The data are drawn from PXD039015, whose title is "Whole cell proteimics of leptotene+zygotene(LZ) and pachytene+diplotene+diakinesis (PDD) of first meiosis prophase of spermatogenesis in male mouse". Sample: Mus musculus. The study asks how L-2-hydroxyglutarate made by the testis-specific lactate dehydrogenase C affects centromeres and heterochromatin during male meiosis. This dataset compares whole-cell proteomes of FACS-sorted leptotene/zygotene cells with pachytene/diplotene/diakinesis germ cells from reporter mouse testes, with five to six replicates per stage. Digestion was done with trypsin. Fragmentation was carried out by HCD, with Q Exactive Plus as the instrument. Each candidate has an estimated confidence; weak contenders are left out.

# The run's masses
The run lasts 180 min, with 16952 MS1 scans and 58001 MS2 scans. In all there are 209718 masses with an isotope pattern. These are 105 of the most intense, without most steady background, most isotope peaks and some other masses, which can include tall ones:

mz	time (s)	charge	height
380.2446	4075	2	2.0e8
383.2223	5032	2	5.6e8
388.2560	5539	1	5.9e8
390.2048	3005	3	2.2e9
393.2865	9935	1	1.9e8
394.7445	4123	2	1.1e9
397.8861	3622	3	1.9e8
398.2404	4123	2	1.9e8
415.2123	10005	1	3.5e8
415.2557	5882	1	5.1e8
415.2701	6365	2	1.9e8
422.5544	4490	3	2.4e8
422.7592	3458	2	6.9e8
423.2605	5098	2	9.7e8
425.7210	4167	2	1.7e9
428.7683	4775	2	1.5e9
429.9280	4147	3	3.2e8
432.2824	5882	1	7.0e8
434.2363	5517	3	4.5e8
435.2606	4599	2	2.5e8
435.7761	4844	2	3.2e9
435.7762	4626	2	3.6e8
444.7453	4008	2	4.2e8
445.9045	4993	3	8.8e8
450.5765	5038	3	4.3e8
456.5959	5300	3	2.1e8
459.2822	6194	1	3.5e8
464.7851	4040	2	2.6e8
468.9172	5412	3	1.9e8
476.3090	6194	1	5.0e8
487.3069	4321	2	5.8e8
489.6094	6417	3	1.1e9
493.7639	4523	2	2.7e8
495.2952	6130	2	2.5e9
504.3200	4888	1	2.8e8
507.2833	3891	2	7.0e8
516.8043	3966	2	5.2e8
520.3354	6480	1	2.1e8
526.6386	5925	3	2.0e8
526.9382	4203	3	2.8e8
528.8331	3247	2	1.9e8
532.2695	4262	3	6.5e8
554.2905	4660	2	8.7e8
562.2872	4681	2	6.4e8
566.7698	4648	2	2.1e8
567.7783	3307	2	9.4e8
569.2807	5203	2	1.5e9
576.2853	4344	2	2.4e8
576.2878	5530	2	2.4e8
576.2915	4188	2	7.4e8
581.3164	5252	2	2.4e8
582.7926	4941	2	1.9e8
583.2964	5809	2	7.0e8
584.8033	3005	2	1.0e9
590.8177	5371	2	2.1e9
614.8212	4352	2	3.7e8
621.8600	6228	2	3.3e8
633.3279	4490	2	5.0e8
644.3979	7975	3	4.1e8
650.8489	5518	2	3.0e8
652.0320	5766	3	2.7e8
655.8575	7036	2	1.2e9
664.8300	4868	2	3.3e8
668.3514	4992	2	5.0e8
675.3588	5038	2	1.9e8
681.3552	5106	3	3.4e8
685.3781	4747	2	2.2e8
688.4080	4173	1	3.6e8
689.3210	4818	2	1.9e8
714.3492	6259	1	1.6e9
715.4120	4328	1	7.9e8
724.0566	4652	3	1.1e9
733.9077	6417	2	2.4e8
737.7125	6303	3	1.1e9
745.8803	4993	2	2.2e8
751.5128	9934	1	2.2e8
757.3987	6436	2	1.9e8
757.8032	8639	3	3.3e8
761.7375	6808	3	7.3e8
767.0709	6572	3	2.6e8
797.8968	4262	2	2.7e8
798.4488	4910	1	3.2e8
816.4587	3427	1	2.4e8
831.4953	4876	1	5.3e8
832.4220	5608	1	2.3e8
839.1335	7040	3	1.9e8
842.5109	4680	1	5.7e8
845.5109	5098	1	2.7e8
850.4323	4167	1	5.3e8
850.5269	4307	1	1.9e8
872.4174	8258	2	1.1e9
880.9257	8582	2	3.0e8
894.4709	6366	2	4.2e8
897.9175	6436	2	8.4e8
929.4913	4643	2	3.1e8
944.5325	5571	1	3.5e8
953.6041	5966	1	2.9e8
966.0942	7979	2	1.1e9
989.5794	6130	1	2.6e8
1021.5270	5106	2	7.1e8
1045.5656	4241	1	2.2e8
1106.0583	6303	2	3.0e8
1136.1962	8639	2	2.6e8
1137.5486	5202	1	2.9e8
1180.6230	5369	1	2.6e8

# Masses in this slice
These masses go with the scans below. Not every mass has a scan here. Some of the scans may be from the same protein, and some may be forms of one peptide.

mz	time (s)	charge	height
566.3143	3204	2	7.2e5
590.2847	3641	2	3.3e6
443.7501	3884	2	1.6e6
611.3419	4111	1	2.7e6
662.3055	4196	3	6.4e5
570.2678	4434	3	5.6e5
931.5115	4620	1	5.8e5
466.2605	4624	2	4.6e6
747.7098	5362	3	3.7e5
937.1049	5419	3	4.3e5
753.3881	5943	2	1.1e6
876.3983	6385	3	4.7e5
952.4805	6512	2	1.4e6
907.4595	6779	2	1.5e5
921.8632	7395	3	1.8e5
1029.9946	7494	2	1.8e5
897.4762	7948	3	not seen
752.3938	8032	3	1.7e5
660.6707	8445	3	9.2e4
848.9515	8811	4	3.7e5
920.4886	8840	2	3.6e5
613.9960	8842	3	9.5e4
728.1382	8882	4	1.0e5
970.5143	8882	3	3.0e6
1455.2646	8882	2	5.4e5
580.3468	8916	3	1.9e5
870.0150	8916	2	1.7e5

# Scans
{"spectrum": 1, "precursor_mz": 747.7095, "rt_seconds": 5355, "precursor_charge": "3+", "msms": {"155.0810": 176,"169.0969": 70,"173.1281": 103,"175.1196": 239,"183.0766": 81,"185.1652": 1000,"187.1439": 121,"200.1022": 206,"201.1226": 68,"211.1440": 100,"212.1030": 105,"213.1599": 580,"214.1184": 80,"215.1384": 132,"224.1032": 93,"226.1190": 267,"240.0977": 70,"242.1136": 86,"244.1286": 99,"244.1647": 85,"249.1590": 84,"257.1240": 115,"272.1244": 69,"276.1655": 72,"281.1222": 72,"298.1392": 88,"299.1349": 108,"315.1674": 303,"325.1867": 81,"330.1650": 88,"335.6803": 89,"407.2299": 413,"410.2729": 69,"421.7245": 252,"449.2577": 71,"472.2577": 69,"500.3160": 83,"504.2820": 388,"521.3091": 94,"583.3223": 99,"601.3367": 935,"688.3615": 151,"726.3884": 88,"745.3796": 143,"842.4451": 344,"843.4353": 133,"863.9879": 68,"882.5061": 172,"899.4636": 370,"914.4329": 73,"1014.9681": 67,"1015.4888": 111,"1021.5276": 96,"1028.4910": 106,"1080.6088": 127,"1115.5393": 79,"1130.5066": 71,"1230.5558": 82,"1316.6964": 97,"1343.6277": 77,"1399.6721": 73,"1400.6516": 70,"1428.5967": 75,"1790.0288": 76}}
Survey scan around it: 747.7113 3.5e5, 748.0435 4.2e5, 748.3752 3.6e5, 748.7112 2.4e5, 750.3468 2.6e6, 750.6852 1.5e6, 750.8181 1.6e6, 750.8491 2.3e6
Proposed peptide: LVVDKPVMEDSEGPGSPPPYK
Confidence: very high
Alternative assignments: nothing close
Annotation: {"155.0810": "internal GP", "185.1652": "a2", "212.1030": "internal GPG", "213.1599": "b2", "224.1032": "internal PGS-H2O", "242.1136": "internal PGS", "244.1286": "y4-NH3(2+)", "299.1349": "internal GPGS", "335.6803": "y6-H2O(2+)", "407.2299": "y3", "421.7245": "y8(2+)", "504.2820": "y4", "601.3367": "y5", "688.3615": "y6", "745.3796": "y7", "842.4451": "y8", "882.5061": "b8", "899.4636": "y9", "1014.9681": "y19(2+)", "1028.4910": "y10", "1115.5393": "y11", "1230.5558": "y12", "1399.6721": "b13"}

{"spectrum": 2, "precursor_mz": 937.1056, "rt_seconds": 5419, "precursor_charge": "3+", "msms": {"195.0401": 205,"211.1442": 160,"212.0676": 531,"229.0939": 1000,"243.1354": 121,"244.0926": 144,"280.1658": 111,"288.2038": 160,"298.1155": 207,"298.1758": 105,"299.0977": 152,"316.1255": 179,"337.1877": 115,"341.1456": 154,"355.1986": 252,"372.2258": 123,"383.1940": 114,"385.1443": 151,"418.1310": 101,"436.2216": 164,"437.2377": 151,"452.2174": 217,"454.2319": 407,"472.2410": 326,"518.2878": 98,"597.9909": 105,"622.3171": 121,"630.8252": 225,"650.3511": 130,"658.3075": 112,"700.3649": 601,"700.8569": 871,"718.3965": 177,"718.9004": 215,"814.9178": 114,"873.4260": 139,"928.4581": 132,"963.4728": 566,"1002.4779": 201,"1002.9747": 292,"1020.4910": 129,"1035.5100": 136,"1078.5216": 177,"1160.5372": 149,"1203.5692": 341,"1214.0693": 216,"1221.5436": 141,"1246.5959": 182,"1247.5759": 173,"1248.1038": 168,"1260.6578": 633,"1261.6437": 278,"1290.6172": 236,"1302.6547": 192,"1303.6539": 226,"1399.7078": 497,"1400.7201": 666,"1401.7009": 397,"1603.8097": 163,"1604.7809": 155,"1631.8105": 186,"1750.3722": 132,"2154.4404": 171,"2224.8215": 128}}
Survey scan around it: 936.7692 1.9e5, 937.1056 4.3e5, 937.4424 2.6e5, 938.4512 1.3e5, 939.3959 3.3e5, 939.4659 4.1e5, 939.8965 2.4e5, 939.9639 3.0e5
Proposed peptide: NNSSSSNIENELEEPKETTEGTELR picked at isotope +2
Confidence: high
Alternative assignments: nothing close
Annotation: {"212.0676": "b2-NH3", "229.0939": "b2", "288.2038": "y2", "298.1155": "b3-H2O", "299.0977": "b3-NH3", "316.1255": "b3", "337.1877": "internal EPK-H2O", "355.1986": "internal EPK", "385.1443": "b4-H2O", "518.2878": "y4", "622.3171": "y11-NH3(2+)", "630.8252": "y11(2+)", "1002.4779": "y17(2+)", "1002.9747": "y17(2+) 13C", "1035.5100": "y9", "1246.5959": "y22(2+)", "1260.6578": "y11", "1631.8105": "y14"}

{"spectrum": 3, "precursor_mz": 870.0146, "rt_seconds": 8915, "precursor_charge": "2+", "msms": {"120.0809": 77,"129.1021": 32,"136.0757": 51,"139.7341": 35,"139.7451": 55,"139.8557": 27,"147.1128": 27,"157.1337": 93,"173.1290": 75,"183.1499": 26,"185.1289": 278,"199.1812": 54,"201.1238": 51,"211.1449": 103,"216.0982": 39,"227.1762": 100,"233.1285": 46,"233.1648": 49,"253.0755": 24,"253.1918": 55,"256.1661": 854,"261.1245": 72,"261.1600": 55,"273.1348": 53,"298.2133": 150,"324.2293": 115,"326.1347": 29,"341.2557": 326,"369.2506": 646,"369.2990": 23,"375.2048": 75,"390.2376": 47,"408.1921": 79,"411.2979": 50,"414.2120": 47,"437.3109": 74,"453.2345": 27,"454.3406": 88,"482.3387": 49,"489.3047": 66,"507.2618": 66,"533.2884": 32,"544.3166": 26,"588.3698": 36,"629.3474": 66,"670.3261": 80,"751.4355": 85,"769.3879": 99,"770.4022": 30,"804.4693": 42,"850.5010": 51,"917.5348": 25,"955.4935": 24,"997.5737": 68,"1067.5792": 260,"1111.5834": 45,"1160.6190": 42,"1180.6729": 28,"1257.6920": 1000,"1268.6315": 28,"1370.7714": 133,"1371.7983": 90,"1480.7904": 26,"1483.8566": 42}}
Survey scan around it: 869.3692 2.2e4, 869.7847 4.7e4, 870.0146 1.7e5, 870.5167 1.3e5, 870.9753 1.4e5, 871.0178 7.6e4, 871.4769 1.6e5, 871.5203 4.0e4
Proposed peptide: IAALLPYFVYVVSGVK
Confidence: very high
Alternative assignments: nothing close
Annotation: {"120.0809": "imm. F", "129.1021": "y1-H2O", "136.0757": "imm. Y", "147.1128": "y1", "157.1337": "a2", "183.1499": "internal LP-CO", "185.1289": "b2", "199.1812": "internal LL-CO", "211.1449": "internal LP", "227.1762": "internal LL", "233.1285": "internal PY-CO", "256.1661": "b3", "261.1245": "internal PY", "298.2133": "internal ALL", "324.2293": "internal LLP", "341.2557": "a4", "369.2506": "b4", "390.2376": "y4", "408.1921": "internal PYF", "454.3406": "a5", "482.3387": "b5", "489.3047": "y5", "507.2618": "internal PYFV", "588.3698": "y6", "629.3474": "y11(2+)", "670.3261": "internal PYFVY", "751.4355": "y7", "769.3879": "internal PYFVYV", "804.4693": "y15-H2O(2+)", "850.5010": "y8", "997.5737": "y9", "1257.6920": "y11", "1370.7714": "y12", "1483.8566": "y13"}

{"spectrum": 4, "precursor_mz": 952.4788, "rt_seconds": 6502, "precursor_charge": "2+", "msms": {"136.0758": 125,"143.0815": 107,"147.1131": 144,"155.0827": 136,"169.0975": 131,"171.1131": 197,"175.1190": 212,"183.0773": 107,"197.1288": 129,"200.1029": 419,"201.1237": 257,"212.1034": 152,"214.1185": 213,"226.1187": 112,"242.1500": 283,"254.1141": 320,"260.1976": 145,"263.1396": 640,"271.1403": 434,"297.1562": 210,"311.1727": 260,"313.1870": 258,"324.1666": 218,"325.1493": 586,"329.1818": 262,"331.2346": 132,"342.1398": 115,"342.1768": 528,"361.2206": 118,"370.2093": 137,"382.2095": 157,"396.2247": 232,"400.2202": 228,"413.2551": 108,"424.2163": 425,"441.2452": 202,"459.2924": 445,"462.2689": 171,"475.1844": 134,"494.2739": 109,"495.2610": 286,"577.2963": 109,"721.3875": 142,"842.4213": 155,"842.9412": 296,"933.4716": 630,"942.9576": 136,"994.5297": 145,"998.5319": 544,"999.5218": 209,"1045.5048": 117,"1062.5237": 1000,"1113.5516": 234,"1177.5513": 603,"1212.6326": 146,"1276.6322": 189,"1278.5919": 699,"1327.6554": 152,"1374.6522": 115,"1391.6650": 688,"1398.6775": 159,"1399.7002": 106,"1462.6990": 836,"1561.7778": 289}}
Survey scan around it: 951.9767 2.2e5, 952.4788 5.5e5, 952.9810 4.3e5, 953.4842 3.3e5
Proposed peptide: IGASLADVDPM(ox)QLDTSVR
Confidence: very high
Alternative assignments: nothing close
Annotation: {"171.1131": "b2", "175.1190": "y1", "242.1500": "b3", "311.1727": "b4-H2O", "329.1818": "b4", "361.2206": "y3", "462.2689": "y4", "577.2963": "y5", "842.4213": "b9", "998.5319": "y9-CH4SO", "1045.5048": "y9-NH3", "1062.5237": "y9", "1113.5516": "y10-CH4SO", "1177.5513": "y10", "1276.6322": "y11", "1327.6554": "b13", "1391.6650": "y12", "1462.6990": "y13"}
Further peaks fit a co-eluting peptide: QAAAVALTDEPDFDGAALK, 2+, precursor 951.98. Ions: y1 147.1131, b2 200.1029, y2 260.1976, b3 271.1403, y3 331.2346, b4 342.1768, b5 441.2452, y5 459.2924, y7 721.3875, y9 933.4716, y12 1278.5919, y15 1561.7778

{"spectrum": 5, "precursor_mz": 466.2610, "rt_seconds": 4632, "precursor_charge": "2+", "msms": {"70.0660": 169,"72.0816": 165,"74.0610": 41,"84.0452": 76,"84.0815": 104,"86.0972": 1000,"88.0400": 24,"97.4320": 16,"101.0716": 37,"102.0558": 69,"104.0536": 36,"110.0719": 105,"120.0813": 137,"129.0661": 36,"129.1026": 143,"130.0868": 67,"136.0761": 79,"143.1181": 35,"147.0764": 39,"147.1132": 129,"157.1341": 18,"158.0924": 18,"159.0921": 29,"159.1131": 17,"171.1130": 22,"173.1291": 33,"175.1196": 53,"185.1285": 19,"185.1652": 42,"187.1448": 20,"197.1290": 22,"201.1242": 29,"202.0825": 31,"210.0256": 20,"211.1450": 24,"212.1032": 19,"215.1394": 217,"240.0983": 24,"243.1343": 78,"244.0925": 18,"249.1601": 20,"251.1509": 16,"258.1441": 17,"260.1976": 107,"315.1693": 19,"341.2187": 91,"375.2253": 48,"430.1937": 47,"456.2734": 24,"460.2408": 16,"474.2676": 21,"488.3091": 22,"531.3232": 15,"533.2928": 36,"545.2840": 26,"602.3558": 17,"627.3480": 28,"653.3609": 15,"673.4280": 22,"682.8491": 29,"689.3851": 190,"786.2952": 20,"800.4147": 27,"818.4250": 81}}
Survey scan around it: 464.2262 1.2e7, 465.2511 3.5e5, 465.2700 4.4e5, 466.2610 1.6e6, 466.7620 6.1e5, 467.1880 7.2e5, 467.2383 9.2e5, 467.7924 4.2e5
Proposed peptide: LESNIDLK
Confidence: very high
Alternative assignments: nothing close
Annotation: {"84.0452": "imm. E-H2O", "84.0815": "imm. K-NH3", "86.0972": "imm. L/I", "88.0400": "imm. D", "102.0558": "imm. E", "129.1026": "y1-H2O", "130.0868": "y1-NH3", "147.1132": "y1", "202.0825": "internal SN", "215.1394": "a2", "243.1343": "b2", "260.1976": "y2", "315.1693": "internal SNI", "375.2253": "y3", "430.1937": "internal SNID", "488.3091": "y4", "602.3558": "y5", "689.3851": "y6", "800.4147": "y7-H2O", "818.4250": "y7"}

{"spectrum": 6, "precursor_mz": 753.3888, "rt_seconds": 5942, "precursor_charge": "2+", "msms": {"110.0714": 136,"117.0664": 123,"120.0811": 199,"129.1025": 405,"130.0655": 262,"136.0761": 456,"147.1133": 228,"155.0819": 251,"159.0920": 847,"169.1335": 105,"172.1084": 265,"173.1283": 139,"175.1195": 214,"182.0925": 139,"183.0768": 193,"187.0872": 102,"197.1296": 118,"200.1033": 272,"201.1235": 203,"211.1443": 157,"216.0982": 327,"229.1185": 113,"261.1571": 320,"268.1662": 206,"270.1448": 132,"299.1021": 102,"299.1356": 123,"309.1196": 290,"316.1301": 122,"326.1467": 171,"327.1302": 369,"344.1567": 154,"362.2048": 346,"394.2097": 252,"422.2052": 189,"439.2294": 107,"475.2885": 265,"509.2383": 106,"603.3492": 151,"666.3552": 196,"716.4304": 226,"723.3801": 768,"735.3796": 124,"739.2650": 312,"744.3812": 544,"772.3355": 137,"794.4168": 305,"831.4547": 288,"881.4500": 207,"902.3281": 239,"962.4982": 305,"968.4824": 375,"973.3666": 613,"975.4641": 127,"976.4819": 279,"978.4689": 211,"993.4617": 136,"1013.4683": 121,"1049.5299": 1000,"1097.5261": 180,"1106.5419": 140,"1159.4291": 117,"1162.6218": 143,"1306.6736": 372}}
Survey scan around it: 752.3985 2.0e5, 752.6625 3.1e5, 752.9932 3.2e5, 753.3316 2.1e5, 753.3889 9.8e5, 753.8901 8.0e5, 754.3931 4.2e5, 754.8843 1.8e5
Proposed peptide: QAGSISMDLQLTNK
Confidence: very high
Alternative assignments: nothing close
Annotation: {"129.1025": "y1-H2O", "147.1133": "y1", "172.1084": "a2", "182.0925": "b2-H2O", "183.0768": "b2-NH3", "200.1033": "b2", "216.0982": "internal AGS", "261.1571": "y2", "326.1467": "b4-H2O", "327.1302": "b4-NH3", "344.1567": "b4", "362.2048": "y3", "439.2294": "b5-H2O", "475.2885": "y4", "603.3492": "y5", "716.4304": "y6", "744.3812": "parent-H2O(2+)", "772.3355": "b8-H2O", "831.4547": "y7", "962.4982": "y8", "1013.4683": "b10-H2O", "1049.5299": "y9", "1162.6218": "y10", "1306.6736": "y12"}

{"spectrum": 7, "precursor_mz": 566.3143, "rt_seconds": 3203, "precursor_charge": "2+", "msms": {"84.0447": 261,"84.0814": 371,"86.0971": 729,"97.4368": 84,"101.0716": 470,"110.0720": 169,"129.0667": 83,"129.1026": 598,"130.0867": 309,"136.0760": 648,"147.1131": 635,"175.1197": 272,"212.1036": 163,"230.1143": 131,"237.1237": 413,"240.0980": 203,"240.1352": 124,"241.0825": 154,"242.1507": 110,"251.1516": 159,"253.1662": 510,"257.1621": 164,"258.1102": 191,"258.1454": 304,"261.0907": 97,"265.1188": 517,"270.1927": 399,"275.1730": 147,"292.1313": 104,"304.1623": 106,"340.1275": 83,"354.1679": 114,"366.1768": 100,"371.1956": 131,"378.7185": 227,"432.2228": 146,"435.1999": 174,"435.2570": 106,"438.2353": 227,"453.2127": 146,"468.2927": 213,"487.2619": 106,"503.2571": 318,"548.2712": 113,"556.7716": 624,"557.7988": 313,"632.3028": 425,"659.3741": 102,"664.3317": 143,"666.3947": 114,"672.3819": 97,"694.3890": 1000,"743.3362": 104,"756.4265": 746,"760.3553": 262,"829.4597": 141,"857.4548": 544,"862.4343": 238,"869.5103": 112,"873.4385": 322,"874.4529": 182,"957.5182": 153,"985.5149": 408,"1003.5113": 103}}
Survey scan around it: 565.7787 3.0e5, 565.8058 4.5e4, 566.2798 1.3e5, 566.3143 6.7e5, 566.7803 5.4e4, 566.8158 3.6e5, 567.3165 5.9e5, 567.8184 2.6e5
Proposed peptide: IRPTPEYQK
Confidence: very high
Alternative assignments: nothing close
Annotation: {"84.0447": "imm. E-H2O", "84.0814": "imm. K-NH3", "86.0971": "imm. L/I", "101.0716": "imm. Q", "129.1026": "y1-H2O", "130.0867": "y1-NH3", "136.0760": "imm. Y", "147.1131": "y1", "253.1662": "b2-NH3", "257.1621": "y2-H2O", "258.1454": "y2-NH3", "270.1927": "b2", "275.1730": "y2", "438.2353": "y3", "468.2927": "b4", "557.7988": "parent-NH3(2+)", "664.3317": "y5", "666.3947": "a6", "694.3890": "b6", "829.4597": "a7", "857.4548": "b7", "862.4343": "y7", "957.5182": "a8", "985.5149": "b8"}
Further peaks fit a co-eluting peptide: QELQEAQER, 2+, precursor 565.78. Ions: y1 175.1197, b2 258.1102, y2 304.1623, b3 371.1956, y3 432.2228, y4 503.2571, y5 632.3028, y6 760.3553, y7 873.4385

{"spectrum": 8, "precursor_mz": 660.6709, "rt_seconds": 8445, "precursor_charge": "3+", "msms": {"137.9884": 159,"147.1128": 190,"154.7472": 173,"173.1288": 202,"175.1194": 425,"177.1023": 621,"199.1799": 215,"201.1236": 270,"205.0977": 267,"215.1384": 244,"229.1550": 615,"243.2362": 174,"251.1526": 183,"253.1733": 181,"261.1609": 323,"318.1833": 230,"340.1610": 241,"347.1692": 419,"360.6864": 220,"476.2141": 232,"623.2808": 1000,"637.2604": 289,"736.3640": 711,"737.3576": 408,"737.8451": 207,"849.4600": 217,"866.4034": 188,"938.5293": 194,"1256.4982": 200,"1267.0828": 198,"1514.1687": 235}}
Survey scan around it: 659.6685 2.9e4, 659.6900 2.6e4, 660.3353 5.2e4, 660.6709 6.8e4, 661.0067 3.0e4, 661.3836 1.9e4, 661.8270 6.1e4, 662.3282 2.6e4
Proposed peptide: GFDPNQISVATLLFEGDR picked at isotope +1
Confidence: high
Alternative assignments: nothing close
Annotation: {"173.1288": "internal IS-CO", "175.1194": "y1", "177.1023": "a2", "201.1236": "internal IS", "205.0977": "b2", "215.1384": "internal TL", "261.1609": "internal LF", "340.1610": "internal PNQ", "347.1692": "y3", "476.2141": "y4", "623.2808": "y5", "736.3640": "y6"}

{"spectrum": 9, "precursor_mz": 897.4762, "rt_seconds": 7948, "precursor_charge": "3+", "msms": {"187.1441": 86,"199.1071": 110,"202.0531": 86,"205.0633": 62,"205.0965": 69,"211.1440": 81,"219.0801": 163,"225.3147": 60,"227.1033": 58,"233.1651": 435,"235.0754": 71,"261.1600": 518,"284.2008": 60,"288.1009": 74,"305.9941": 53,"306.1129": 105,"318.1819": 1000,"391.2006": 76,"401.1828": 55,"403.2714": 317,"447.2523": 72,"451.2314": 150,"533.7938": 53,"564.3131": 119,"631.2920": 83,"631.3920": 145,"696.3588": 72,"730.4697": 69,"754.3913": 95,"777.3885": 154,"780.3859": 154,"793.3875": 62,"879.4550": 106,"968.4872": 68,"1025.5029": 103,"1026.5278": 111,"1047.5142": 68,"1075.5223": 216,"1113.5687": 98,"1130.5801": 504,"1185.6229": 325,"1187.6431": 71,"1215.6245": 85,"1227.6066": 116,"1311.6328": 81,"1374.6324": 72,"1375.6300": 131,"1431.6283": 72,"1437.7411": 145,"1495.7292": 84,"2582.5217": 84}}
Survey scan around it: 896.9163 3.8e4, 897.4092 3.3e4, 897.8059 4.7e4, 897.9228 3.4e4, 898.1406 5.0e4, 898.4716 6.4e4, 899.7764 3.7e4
Proposed peptide: IFGIPLDELQQGGHPDNEVPFIVR
Confidence: high
Alternative assignments: nothing close
Annotation: {"205.0965": "internal FG", "211.1440": "internal IP", "233.1651": "a2", "261.1600": "b2", "318.1819": "b3", "631.3920": "y5", "696.3588": "internal PLDELQ", "730.4697": "y6", "1025.5029": "y18(2+)", "1130.5801": "y20(2+)", "1185.6229": "y10", "1215.6245": "y22(2+)"}
Further peaks fit a co-eluting peptide: AM(ox)SIM(ox)NSFVTDIFER, 2+, precursor 896.92. Ions: b2 219.0801, b3 306.1129, y3 451.2314, y4 564.3131, y6 780.3859, y7 879.4550, y8 1026.5278, y10 1227.6066, y11 1374.6324

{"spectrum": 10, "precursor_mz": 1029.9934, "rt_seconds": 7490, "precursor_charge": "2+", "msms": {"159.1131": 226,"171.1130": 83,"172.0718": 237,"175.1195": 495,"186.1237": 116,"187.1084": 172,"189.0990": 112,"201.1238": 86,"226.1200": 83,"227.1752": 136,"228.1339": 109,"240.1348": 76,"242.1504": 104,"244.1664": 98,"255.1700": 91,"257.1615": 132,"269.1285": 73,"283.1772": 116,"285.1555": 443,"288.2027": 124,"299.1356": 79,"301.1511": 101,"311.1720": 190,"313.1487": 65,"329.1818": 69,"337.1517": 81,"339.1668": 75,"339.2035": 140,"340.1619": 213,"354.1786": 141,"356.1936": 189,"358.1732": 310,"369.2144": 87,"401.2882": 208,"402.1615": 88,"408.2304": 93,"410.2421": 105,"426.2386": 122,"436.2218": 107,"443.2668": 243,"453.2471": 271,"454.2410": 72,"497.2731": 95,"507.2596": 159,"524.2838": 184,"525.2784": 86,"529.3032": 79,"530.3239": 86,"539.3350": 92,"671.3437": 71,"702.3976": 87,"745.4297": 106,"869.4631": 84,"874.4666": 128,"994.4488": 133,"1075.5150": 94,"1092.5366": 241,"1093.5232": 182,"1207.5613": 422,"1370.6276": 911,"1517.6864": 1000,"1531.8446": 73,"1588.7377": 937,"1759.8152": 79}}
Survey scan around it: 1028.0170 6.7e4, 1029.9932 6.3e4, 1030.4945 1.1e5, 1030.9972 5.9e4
Proposed peptide: no peptide assigned

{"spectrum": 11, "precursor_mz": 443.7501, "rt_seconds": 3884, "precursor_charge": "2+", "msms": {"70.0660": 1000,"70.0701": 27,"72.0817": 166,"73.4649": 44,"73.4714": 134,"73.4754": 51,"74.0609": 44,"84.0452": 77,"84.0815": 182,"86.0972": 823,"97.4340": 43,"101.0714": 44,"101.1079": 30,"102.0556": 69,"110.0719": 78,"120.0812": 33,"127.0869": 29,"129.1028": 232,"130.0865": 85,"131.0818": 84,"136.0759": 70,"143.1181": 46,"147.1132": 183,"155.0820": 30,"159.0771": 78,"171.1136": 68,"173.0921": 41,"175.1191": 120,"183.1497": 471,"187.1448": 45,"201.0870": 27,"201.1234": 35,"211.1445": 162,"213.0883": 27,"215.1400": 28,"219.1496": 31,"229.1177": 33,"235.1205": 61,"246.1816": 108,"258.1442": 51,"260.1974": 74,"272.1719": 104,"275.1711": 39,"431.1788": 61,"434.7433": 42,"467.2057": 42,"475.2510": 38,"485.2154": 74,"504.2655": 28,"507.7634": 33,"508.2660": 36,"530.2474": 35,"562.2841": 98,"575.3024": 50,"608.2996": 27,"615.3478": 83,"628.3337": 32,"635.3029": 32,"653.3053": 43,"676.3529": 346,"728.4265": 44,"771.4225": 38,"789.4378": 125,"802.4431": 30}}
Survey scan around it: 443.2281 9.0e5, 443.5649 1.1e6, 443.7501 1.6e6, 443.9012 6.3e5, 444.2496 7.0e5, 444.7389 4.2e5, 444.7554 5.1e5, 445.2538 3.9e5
Proposed peptide: PLTAEEVK
Confidence: very high
Alternative assignments: nothing close
Annotation: {"70.0660": "imm. P", "72.0817": "imm. V", "74.0609": "imm. T", "84.0452": "imm. E-H2O", "84.0815": "imm. K-NH3", "86.0972": "imm. L/I", "101.1079": "imm. K", "102.0556": "imm. E", "129.1028": "y1-H2O", "130.0865": "y1-NH3", "147.1132": "y1", "155.0820": "internal TA-H2O", "173.0921": "internal TA", "183.1497": "a2", "187.1448": "internal LT-CO", "201.0870": "internal AE", "201.1234": "internal EV-CO", "211.1445": "b2", "215.1400": "internal LT", "229.1177": "internal EV", "246.1816": "y2", "431.1788": "internal TAEE", "434.7433": "parent-H2O(2+)", "504.2655": "y4", "575.3024": "y5", "676.3529": "y6", "771.4225": "y7-H2O", "789.4378": "y7"}

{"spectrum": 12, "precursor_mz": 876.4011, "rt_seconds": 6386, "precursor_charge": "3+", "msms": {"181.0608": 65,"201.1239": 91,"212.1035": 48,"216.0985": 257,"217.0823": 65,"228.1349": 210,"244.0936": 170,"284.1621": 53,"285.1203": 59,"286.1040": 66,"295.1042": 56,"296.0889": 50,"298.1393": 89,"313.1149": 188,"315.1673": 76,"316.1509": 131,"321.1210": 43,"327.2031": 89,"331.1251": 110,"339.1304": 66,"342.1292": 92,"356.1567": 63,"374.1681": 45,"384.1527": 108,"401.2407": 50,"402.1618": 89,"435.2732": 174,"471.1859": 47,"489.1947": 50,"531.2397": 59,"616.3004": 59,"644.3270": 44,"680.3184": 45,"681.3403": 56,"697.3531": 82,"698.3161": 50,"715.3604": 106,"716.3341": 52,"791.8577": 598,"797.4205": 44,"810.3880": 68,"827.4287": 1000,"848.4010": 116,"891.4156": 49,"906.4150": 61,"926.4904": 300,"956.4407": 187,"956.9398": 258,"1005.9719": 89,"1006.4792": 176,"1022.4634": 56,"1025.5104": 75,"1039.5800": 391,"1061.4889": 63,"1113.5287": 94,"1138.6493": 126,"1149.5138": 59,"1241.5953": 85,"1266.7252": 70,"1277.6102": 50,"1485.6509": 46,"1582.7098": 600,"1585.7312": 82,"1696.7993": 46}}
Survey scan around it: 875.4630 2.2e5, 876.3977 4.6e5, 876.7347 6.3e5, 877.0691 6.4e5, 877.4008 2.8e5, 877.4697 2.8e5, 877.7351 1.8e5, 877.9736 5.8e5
Proposed peptide: GDASASQVTDIPEDSESKEMDFLR
Confidence: very high
Alternative assignments: nothing close
Annotation: {"201.1239": "internal VT", "216.0985": "a3", "217.0823": "internal TD", "228.1349": "internal QV", "244.0936": "b3", "298.1393": "internal VTD-H2O", "313.1149": "b4-H2O", "315.1673": "internal SQV", "316.1509": "internal VTD", "331.1251": "b4", "342.1292": "internal PED", "374.1681": "a5", "384.1527": "b5-H2O", "402.1618": "b5", "435.2732": "y3", "471.1859": "b6-H2O", "489.1947": "b6", "681.3403": "y5", "698.3161": "b8-H2O", "791.8577": "y13(2+)", "810.3880": "y6", "848.4010": "y14(2+)", "956.4407": "y16(2+)", "956.9398": "y16(2+) 13C", "1005.9719": "y17(2+)", "1006.4792": "y17(2+) 13C", "1025.5104": "y8", "1061.4889": "y18-NH3(2+)", "1113.5287": "y19(2+)", "1241.5953": "y10", "1485.6509": "y12", "1582.7098": "y13"}

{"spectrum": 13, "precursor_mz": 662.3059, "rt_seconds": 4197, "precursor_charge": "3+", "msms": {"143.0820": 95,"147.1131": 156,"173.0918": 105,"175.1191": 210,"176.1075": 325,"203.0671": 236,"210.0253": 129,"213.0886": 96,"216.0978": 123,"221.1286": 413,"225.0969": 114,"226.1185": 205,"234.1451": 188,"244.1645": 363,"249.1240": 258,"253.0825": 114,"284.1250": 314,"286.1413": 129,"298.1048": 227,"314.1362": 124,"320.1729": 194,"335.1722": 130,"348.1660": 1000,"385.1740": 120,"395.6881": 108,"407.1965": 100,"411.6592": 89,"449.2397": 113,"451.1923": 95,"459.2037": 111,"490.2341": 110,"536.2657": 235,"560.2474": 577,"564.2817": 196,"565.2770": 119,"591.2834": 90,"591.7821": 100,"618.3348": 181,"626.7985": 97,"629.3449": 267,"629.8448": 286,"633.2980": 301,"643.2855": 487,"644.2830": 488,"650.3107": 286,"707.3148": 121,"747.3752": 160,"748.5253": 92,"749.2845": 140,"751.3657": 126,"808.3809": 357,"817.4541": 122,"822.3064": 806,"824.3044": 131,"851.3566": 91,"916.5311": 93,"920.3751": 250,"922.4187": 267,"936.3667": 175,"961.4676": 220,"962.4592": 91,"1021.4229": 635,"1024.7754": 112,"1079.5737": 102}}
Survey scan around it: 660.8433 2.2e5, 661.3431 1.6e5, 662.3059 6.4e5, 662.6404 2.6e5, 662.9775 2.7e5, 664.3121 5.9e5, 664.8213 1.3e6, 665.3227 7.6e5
Proposed peptide: FTFSHSPSATNGTNSTNSK
Confidence: very high
Alternative assignments: nothing close
Annotation: {"147.1131": "y1", "221.1286": "a2", "234.1451": "y2", "249.1240": "b2", "395.6881": "y8-H2O(2+)", "449.2397": "y4", "536.2657": "y5", "650.3107": "y6", "707.3148": "b6", "751.3657": "y7", "808.3809": "y8", "922.4187": "y9"}

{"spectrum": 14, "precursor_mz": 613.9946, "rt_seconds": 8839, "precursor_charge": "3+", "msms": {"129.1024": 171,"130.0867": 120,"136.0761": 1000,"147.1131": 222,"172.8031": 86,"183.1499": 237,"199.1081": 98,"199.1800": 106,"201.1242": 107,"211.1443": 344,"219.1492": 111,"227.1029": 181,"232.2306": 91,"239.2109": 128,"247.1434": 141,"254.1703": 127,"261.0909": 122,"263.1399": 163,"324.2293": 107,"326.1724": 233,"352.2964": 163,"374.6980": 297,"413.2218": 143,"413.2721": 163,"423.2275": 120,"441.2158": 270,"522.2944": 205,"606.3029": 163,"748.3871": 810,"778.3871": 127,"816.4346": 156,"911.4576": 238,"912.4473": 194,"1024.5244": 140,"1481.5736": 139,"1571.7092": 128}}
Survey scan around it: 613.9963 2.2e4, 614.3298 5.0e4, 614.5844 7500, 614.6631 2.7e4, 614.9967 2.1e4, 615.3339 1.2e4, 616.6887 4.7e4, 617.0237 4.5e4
Proposed peptide: EMVVFPLLYPEVFEK
Confidence: very high
Alternative assignments: nothing close
Annotation: {"129.1024": "y1-H2O", "130.0867": "y1-NH3", "136.0761": "imm. Y", "147.1131": "y1", "183.1499": "internal PL-CO", "199.1081": "internal PE-CO", "211.1443": "internal PL", "219.1492": "internal VF-CO", "227.1029": "internal PE", "247.1434": "internal VF", "261.0909": "b2", "324.2293": "internal PLL", "326.1724": "y5(2+)", "374.6980": "y6(2+)", "423.2275": "y3", "441.2158": "b4-H2O", "522.2944": "y4", "606.3029": "b5", "748.3871": "y6", "816.4346": "b7", "911.4576": "y7"}

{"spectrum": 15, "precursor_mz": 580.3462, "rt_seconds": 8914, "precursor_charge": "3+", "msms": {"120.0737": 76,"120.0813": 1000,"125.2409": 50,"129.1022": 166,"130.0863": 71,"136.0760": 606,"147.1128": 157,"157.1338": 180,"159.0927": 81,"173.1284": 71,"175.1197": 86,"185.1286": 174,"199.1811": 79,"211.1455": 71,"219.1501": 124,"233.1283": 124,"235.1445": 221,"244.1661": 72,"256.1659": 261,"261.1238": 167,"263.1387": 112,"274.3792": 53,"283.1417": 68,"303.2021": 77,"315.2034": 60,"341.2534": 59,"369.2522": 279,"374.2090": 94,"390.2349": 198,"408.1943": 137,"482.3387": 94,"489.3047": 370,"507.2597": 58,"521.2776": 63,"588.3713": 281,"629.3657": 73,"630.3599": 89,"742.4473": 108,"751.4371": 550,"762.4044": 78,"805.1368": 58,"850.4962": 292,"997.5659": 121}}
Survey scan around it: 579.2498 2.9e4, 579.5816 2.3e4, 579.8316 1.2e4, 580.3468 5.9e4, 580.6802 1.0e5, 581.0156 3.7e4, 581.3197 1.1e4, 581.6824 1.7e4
Same neutral mass as scan 3, at another charge and at about the same time. Recurring here: that scan's b5, y1, y4, y5, y6, y7, y8 and y9.
Proposed peptide: IAALLPYFVYVVSGVK
Confidence: very high
Alternative assignments: nothing close
Annotation: {"120.0813": "imm. F", "129.1022": "y1-H2O", "130.0863": "y1-NH3", "136.0760": "imm. Y", "147.1128": "y1", "157.1338": "a2", "185.1286": "b2", "211.1455": "internal LP", "233.1283": "internal PY-CO", "235.1445": "internal VY-CO", "256.1659": "b3", "261.1238": "internal PY", "263.1387": "internal VY", "303.2021": "y3", "341.2534": "a4", "369.2522": "b4", "374.2090": "internal LPY", "390.2349": "y4", "408.1943": "internal PYF", "482.3387": "b5", "489.3047": "y5", "507.2597": "internal PYFV", "521.2776": "internal LPYF", "588.3713": "y6", "742.4473": "b7", "751.4371": "y7", "850.4962": "y8", "997.5659": "y9"}

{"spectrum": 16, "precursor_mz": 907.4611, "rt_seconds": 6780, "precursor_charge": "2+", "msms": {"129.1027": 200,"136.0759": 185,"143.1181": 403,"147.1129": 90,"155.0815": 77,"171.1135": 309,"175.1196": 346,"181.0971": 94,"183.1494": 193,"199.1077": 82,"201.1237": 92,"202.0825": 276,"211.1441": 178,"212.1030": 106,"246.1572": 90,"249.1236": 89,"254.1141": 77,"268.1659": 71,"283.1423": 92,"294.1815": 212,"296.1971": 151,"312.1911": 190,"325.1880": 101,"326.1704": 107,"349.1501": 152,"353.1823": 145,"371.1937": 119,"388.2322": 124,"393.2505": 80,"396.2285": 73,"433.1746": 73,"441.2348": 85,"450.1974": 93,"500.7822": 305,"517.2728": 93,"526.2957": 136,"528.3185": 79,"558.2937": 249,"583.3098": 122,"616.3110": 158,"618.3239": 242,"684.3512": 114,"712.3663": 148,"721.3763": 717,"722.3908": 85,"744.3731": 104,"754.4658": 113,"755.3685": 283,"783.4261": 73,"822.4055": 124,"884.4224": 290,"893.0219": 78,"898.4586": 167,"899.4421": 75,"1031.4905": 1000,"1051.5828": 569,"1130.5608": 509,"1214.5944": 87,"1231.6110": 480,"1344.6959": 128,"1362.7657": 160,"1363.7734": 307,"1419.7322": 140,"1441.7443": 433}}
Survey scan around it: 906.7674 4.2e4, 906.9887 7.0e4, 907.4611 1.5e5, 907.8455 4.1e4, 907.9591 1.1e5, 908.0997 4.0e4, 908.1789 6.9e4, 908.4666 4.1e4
Proposed peptide: GISDPLTVFEHTEAAAR
Confidence: very high
Alternative assignments: nothing close
Annotation: {"143.1181": "a2", "171.1135": "b2", "175.1196": "y1", "183.1494": "internal PL-CO", "201.1237": "internal IS", "211.1441": "internal PL", "246.1572": "y2", "294.1815": "internal PLT-H2O", "312.1911": "internal PLT", "326.1704": "internal DPL", "388.2322": "y4", "517.2728": "y5", "583.3098": "b6", "616.3110": "y11(2+)", "618.3239": "y6", "684.3512": "b7", "712.3663": "y13-H2O(2+)", "721.3763": "y13(2+)", "783.4261": "b8", "822.4055": "y15(2+)", "884.4224": "y8", "898.4586": "parent-H2O(2+)", "1031.4905": "y9", "1130.5608": "y10", "1214.5944": "y11-NH3", "1231.6110": "y11", "1344.6959": "y12", "1441.7443": "y13"}
Further peaks fit a co-eluting peptide: SNFTPTLPPISENGPLK, 2+, precursor 906.49. Ions: y1 147.1129, b2 202.0825, b3 349.1501, b4 450.1974, y5 528.3185, y10 1051.5828, y13 1362.7657

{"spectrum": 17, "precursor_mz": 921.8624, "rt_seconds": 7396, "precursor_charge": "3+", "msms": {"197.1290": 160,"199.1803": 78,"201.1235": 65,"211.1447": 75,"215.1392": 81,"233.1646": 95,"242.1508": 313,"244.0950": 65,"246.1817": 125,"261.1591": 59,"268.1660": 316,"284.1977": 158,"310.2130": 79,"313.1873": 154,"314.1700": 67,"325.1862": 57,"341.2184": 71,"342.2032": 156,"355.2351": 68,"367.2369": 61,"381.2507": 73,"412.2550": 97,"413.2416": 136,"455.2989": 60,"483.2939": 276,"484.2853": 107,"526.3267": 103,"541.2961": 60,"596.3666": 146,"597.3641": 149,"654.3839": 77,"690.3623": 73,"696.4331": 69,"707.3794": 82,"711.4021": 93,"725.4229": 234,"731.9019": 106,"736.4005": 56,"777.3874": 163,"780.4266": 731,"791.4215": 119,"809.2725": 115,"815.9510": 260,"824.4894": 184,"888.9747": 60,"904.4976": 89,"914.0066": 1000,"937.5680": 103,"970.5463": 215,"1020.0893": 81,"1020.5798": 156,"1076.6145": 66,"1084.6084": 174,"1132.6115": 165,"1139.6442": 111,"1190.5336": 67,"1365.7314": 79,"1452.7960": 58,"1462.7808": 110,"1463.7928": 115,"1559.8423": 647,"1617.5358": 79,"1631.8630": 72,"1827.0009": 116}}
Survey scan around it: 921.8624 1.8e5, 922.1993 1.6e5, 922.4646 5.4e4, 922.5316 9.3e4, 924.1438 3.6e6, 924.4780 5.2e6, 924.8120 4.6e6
Proposed peptide: AVLQALEVLPVAPPPEPRPLTAEEVK
Confidence: very high
Alternative assignments: nothing close
Annotation: {"197.1290": "internal PV", "211.1447": "internal LP", "215.1392": "internal LT", "242.1508": "internal LQ", "246.1817": "y2", "268.1660": "internal PVA", "284.1977": "b3", "310.2130": "internal VLP", "313.1873": "internal LQA", "314.1700": "internal ALE", "341.2184": "internal VLQ", "342.2032": "internal LEV", "381.2507": "internal LPVA", "412.2550": "b4", "413.2416": "internal ALEV", "455.2989": "a5", "483.2939": "b5", "725.4229": "b7", "731.9019": "y13(2+)", "780.4266": "y14(2+)", "815.9510": "y15(2+)", "824.4894": "b8", "914.0066": "y17(2+)", "937.5680": "b9", "970.5463": "y18(2+)", "1020.0893": "y19(2+)", "1084.6084": "y20(2+)", "1139.6442": "y10", "1365.7314": "y12", "1462.7808": "y13", "1463.7928": "y13 13C", "1559.8423": "y14", "1827.0009": "y17"}

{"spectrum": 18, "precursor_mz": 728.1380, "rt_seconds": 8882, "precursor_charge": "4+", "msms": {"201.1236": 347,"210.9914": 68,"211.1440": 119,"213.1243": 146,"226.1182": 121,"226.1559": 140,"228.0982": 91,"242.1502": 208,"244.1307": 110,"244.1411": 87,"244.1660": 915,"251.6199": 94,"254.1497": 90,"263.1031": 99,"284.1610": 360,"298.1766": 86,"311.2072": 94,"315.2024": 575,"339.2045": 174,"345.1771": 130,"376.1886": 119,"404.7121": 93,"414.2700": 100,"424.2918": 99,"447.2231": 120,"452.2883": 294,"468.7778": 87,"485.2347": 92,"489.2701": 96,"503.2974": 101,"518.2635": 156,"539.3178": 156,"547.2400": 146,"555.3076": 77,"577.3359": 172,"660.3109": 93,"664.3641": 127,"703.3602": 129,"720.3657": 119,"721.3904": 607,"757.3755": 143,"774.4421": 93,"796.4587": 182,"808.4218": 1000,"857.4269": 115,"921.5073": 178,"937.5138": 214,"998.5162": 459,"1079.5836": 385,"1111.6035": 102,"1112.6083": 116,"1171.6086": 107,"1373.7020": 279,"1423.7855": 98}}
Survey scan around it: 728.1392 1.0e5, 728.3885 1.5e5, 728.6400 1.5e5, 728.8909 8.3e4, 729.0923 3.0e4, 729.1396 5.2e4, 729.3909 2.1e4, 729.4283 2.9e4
Proposed peptide: LGAPISSGLSDLFDLTSGVGTLSGSYVAPK
Confidence: very high
Alternative assignments: nothing close
Annotation: {"201.1236": "internal IS", "211.1440": "internal PI", "226.1182": "internal GAP", "226.1559": "y2-H2O", "242.1502": "b3", "244.1307": "internal SGV", "244.1660": "y2", "263.1031": "internal FD", "298.1766": "y3-NH3", "311.2072": "a4", "315.2024": "y3", "339.2045": "b4", "345.1771": "internal ISSG", "376.1886": "internal DLF", "404.7121": "y8(2+)", "414.2700": "y4", "424.2918": "a5", "452.2883": "b5", "489.2701": "internal LFDL", "539.3178": "b6", "577.3359": "y5", "664.3641": "y6", "721.3904": "y7", "796.4587": "b9", "808.4218": "y8", "921.5073": "y9", "998.5162": "b11", "1079.5836": "y11", "1111.6035": "b12", "1112.6083": "b12 13C", "1373.7020": "b14"}

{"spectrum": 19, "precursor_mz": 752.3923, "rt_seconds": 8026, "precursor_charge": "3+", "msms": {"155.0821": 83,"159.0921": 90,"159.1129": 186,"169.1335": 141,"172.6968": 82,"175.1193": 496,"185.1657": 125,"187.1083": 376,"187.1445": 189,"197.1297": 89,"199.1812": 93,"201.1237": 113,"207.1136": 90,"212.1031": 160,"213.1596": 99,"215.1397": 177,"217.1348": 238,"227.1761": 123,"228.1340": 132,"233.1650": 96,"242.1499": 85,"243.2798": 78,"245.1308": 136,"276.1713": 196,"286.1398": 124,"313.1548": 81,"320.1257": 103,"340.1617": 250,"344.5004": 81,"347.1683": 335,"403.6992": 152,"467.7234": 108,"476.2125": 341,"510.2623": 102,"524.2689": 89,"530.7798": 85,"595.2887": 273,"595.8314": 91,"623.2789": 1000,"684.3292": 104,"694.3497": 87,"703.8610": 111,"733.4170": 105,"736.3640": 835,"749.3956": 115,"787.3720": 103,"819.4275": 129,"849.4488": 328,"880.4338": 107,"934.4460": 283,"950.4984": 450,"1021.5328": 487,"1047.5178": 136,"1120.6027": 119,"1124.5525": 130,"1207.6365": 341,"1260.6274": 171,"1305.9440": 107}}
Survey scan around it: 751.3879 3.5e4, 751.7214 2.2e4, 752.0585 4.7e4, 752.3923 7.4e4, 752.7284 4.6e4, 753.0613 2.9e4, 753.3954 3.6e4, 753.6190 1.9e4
Proposed peptide: FKGFDPNQISVATLLFEGDR picked at isotope +1
Confidence: very high
Alternative assignments: nothing close
Annotation: {"159.1129": "internal SV-CO", "175.1193": "y1", "187.1083": "internal SV", "187.1445": "internal TL-CO", "197.1297": "internal TL-H2O", "199.1812": "internal LL-CO", "201.1237": "internal IS", "212.1031": "internal PN", "215.1397": "internal TL", "227.1761": "internal LL", "242.1499": "internal QI", "276.1713": "b2", "320.1257": "internal GFD", "340.1617": "internal PNQ", "347.1683": "y3", "403.6992": "b7(2+)", "467.7234": "b8(2+)", "476.2125": "y4", "524.2689": "b9(2+)", "595.2887": "b5", "623.2789": "y5", "694.3497": "b13-H2O(2+)", "736.3640": "y6", "849.4488": "y7", "934.4460": "b8", "950.4984": "y8", "1021.5328": "y9", "1120.6027": "y10", "1207.6365": "y11"}

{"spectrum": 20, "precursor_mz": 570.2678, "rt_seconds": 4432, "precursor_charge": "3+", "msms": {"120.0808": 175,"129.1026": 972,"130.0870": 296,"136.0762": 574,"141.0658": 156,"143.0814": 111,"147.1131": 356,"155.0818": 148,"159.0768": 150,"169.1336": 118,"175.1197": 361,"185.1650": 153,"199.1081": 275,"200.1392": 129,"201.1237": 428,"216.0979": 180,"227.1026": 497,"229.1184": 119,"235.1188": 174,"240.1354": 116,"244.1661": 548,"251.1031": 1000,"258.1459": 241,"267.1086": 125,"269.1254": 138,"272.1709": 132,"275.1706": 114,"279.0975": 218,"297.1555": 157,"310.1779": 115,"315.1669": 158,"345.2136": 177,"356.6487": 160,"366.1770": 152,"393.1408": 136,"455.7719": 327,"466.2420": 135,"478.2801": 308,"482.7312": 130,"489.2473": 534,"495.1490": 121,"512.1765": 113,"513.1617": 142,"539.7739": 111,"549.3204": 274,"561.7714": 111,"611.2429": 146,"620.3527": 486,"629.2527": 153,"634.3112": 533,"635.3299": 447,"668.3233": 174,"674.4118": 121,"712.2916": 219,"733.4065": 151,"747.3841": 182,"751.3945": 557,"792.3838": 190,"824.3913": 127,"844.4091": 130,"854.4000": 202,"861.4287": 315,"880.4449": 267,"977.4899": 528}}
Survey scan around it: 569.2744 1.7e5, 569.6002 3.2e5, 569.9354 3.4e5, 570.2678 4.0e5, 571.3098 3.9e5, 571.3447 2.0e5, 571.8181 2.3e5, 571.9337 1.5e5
Proposed peptide: none found

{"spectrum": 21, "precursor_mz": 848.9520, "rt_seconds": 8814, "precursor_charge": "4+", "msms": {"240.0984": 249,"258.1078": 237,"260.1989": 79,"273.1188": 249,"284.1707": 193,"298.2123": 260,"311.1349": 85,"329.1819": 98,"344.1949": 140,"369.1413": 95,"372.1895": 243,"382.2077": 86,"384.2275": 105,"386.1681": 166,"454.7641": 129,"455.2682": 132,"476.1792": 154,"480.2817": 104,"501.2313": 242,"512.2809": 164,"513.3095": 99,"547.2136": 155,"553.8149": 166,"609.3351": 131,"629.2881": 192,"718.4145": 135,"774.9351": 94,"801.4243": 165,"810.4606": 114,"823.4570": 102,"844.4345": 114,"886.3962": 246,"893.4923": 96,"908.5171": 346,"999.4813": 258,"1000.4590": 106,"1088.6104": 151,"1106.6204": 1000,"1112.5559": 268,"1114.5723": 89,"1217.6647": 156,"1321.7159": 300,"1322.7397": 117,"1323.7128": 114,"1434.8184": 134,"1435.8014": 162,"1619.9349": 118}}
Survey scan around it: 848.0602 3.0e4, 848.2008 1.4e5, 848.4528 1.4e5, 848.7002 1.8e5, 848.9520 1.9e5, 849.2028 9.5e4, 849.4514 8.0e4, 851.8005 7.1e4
Proposed peptide: GSQVEQQELISMEQALAILSQPTPSLVLDHK picked at isotope +3
Confidence: high
Alternative assignments: nothing close
Annotation: {"240.0984": "internal EQ-H2O", "258.1078": "internal EQ", "273.1188": "b3", "284.1707": "y2", "298.2123": "internal LAI", "329.1819": "internal LSQ", "344.1949": "a4", "372.1895": "b4", "384.2275": "internal QALA", "386.1681": "internal EQQ", "454.7641": "y8(2+)", "455.2682": "y8(2+) 13C", "476.1792": "internal SMEQ", "501.2313": "b5", "512.2809": "y4", "553.8149": "y10(2+)", "609.3351": "y11-NH3(2+)", "629.2881": "b6", "886.3962": "b8", "893.4923": "y17-NH3(2+)", "908.5171": "y8", "999.4813": "b9", "1088.6104": "y10-H2O", "1106.6204": "y10", "1112.5559": "b10", "1217.6647": "y11-NH3", "1321.7159": "y12", "1434.8184": "y13"}

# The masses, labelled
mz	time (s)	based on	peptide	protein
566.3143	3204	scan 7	IRPTPEYQK	Agps
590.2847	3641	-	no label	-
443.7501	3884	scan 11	PLTAEEVK	Atad2
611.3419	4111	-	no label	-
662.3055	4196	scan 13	FTFSHSPSATNGTNSTNSK	Ppp4r3b
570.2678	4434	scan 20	no label	-
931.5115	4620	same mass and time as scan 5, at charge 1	LESNIDLK	Atad2
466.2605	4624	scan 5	LESNIDLK	Atad2
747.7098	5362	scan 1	LVVDKPVMEDSEGPGSPPPYK	Ptk7
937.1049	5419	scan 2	NNSSSSNIENELEEPKETTEGTELR picked at isotope +2	Atad2
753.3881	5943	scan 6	QAGSISMDLQLTNK	Ap1b1
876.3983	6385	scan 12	GDASASQVTDIPEDSESKEMDFLR	Atad2
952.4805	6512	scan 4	IGASLADVDPM(ox)QLDTSVR	Atad2
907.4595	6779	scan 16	GISDPLTVFEHTEAAAR	Agps
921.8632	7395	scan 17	AVLQALEVLPVAPPPEPRPLTAEEVK	Atad2
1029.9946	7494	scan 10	no label	-
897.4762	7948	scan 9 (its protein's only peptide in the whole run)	IFGIPLDELQQGGHPDNEVPFIVR	Fam13b (rests on one peptide)
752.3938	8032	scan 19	FKGFDPNQISVATLLFEGDR picked at isotope +1	Agps
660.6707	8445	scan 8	GFDPNQISVATLLFEGDR picked at isotope +1	Agps
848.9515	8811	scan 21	GSQVEQQELISMEQALAILSQPTPSLVLDHK picked at isotope +3	Atad2
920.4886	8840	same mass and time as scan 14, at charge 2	EMVVFPLLYPEVFEK	Atad2
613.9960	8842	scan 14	EMVVFPLLYPEVFEK	Atad2
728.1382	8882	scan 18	LGAPISSGLSDLFDLTSGVGTLSGSYVAPK	Ap1b1
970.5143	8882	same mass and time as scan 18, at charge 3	LGAPISSGLSDLFDLTSGVGTLSGSYVAPK	Ap1b1
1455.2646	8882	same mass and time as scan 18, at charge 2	LGAPISSGLSDLFDLTSGVGTLSGSYVAPK	Ap1b1
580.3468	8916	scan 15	IAALLPYFVYVVSGVK	Taf6l
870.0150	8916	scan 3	IAALLPYFVYVVSGVK	Taf6l

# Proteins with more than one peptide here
- Scans 2, 4, 5, 11, 12, 14, 17 and 21: 8 peptides of ATPase family AAA domain-containing protein 2 (Atad2, Q8CDM1). These scans cover residues 62-79, 95-109, 600-625, 881-913, 921-944 and 950-980 of its 1040 residues.
- Scans 6 and 18: 2 peptides of AP-1 complex subunit beta-1 (Ap1b1, O35643). These scans cover residues 688-717 and 738-751 of its 943 residues.
- Scans 7, 8, 16 and 19: 4 peptides of Alkyldihydroxyacetonephosphate synthase, peroxisomal (Agps, Q8C0I1). These scans cover residues 368-376, 442-461 and 574-590 of its 645 residues.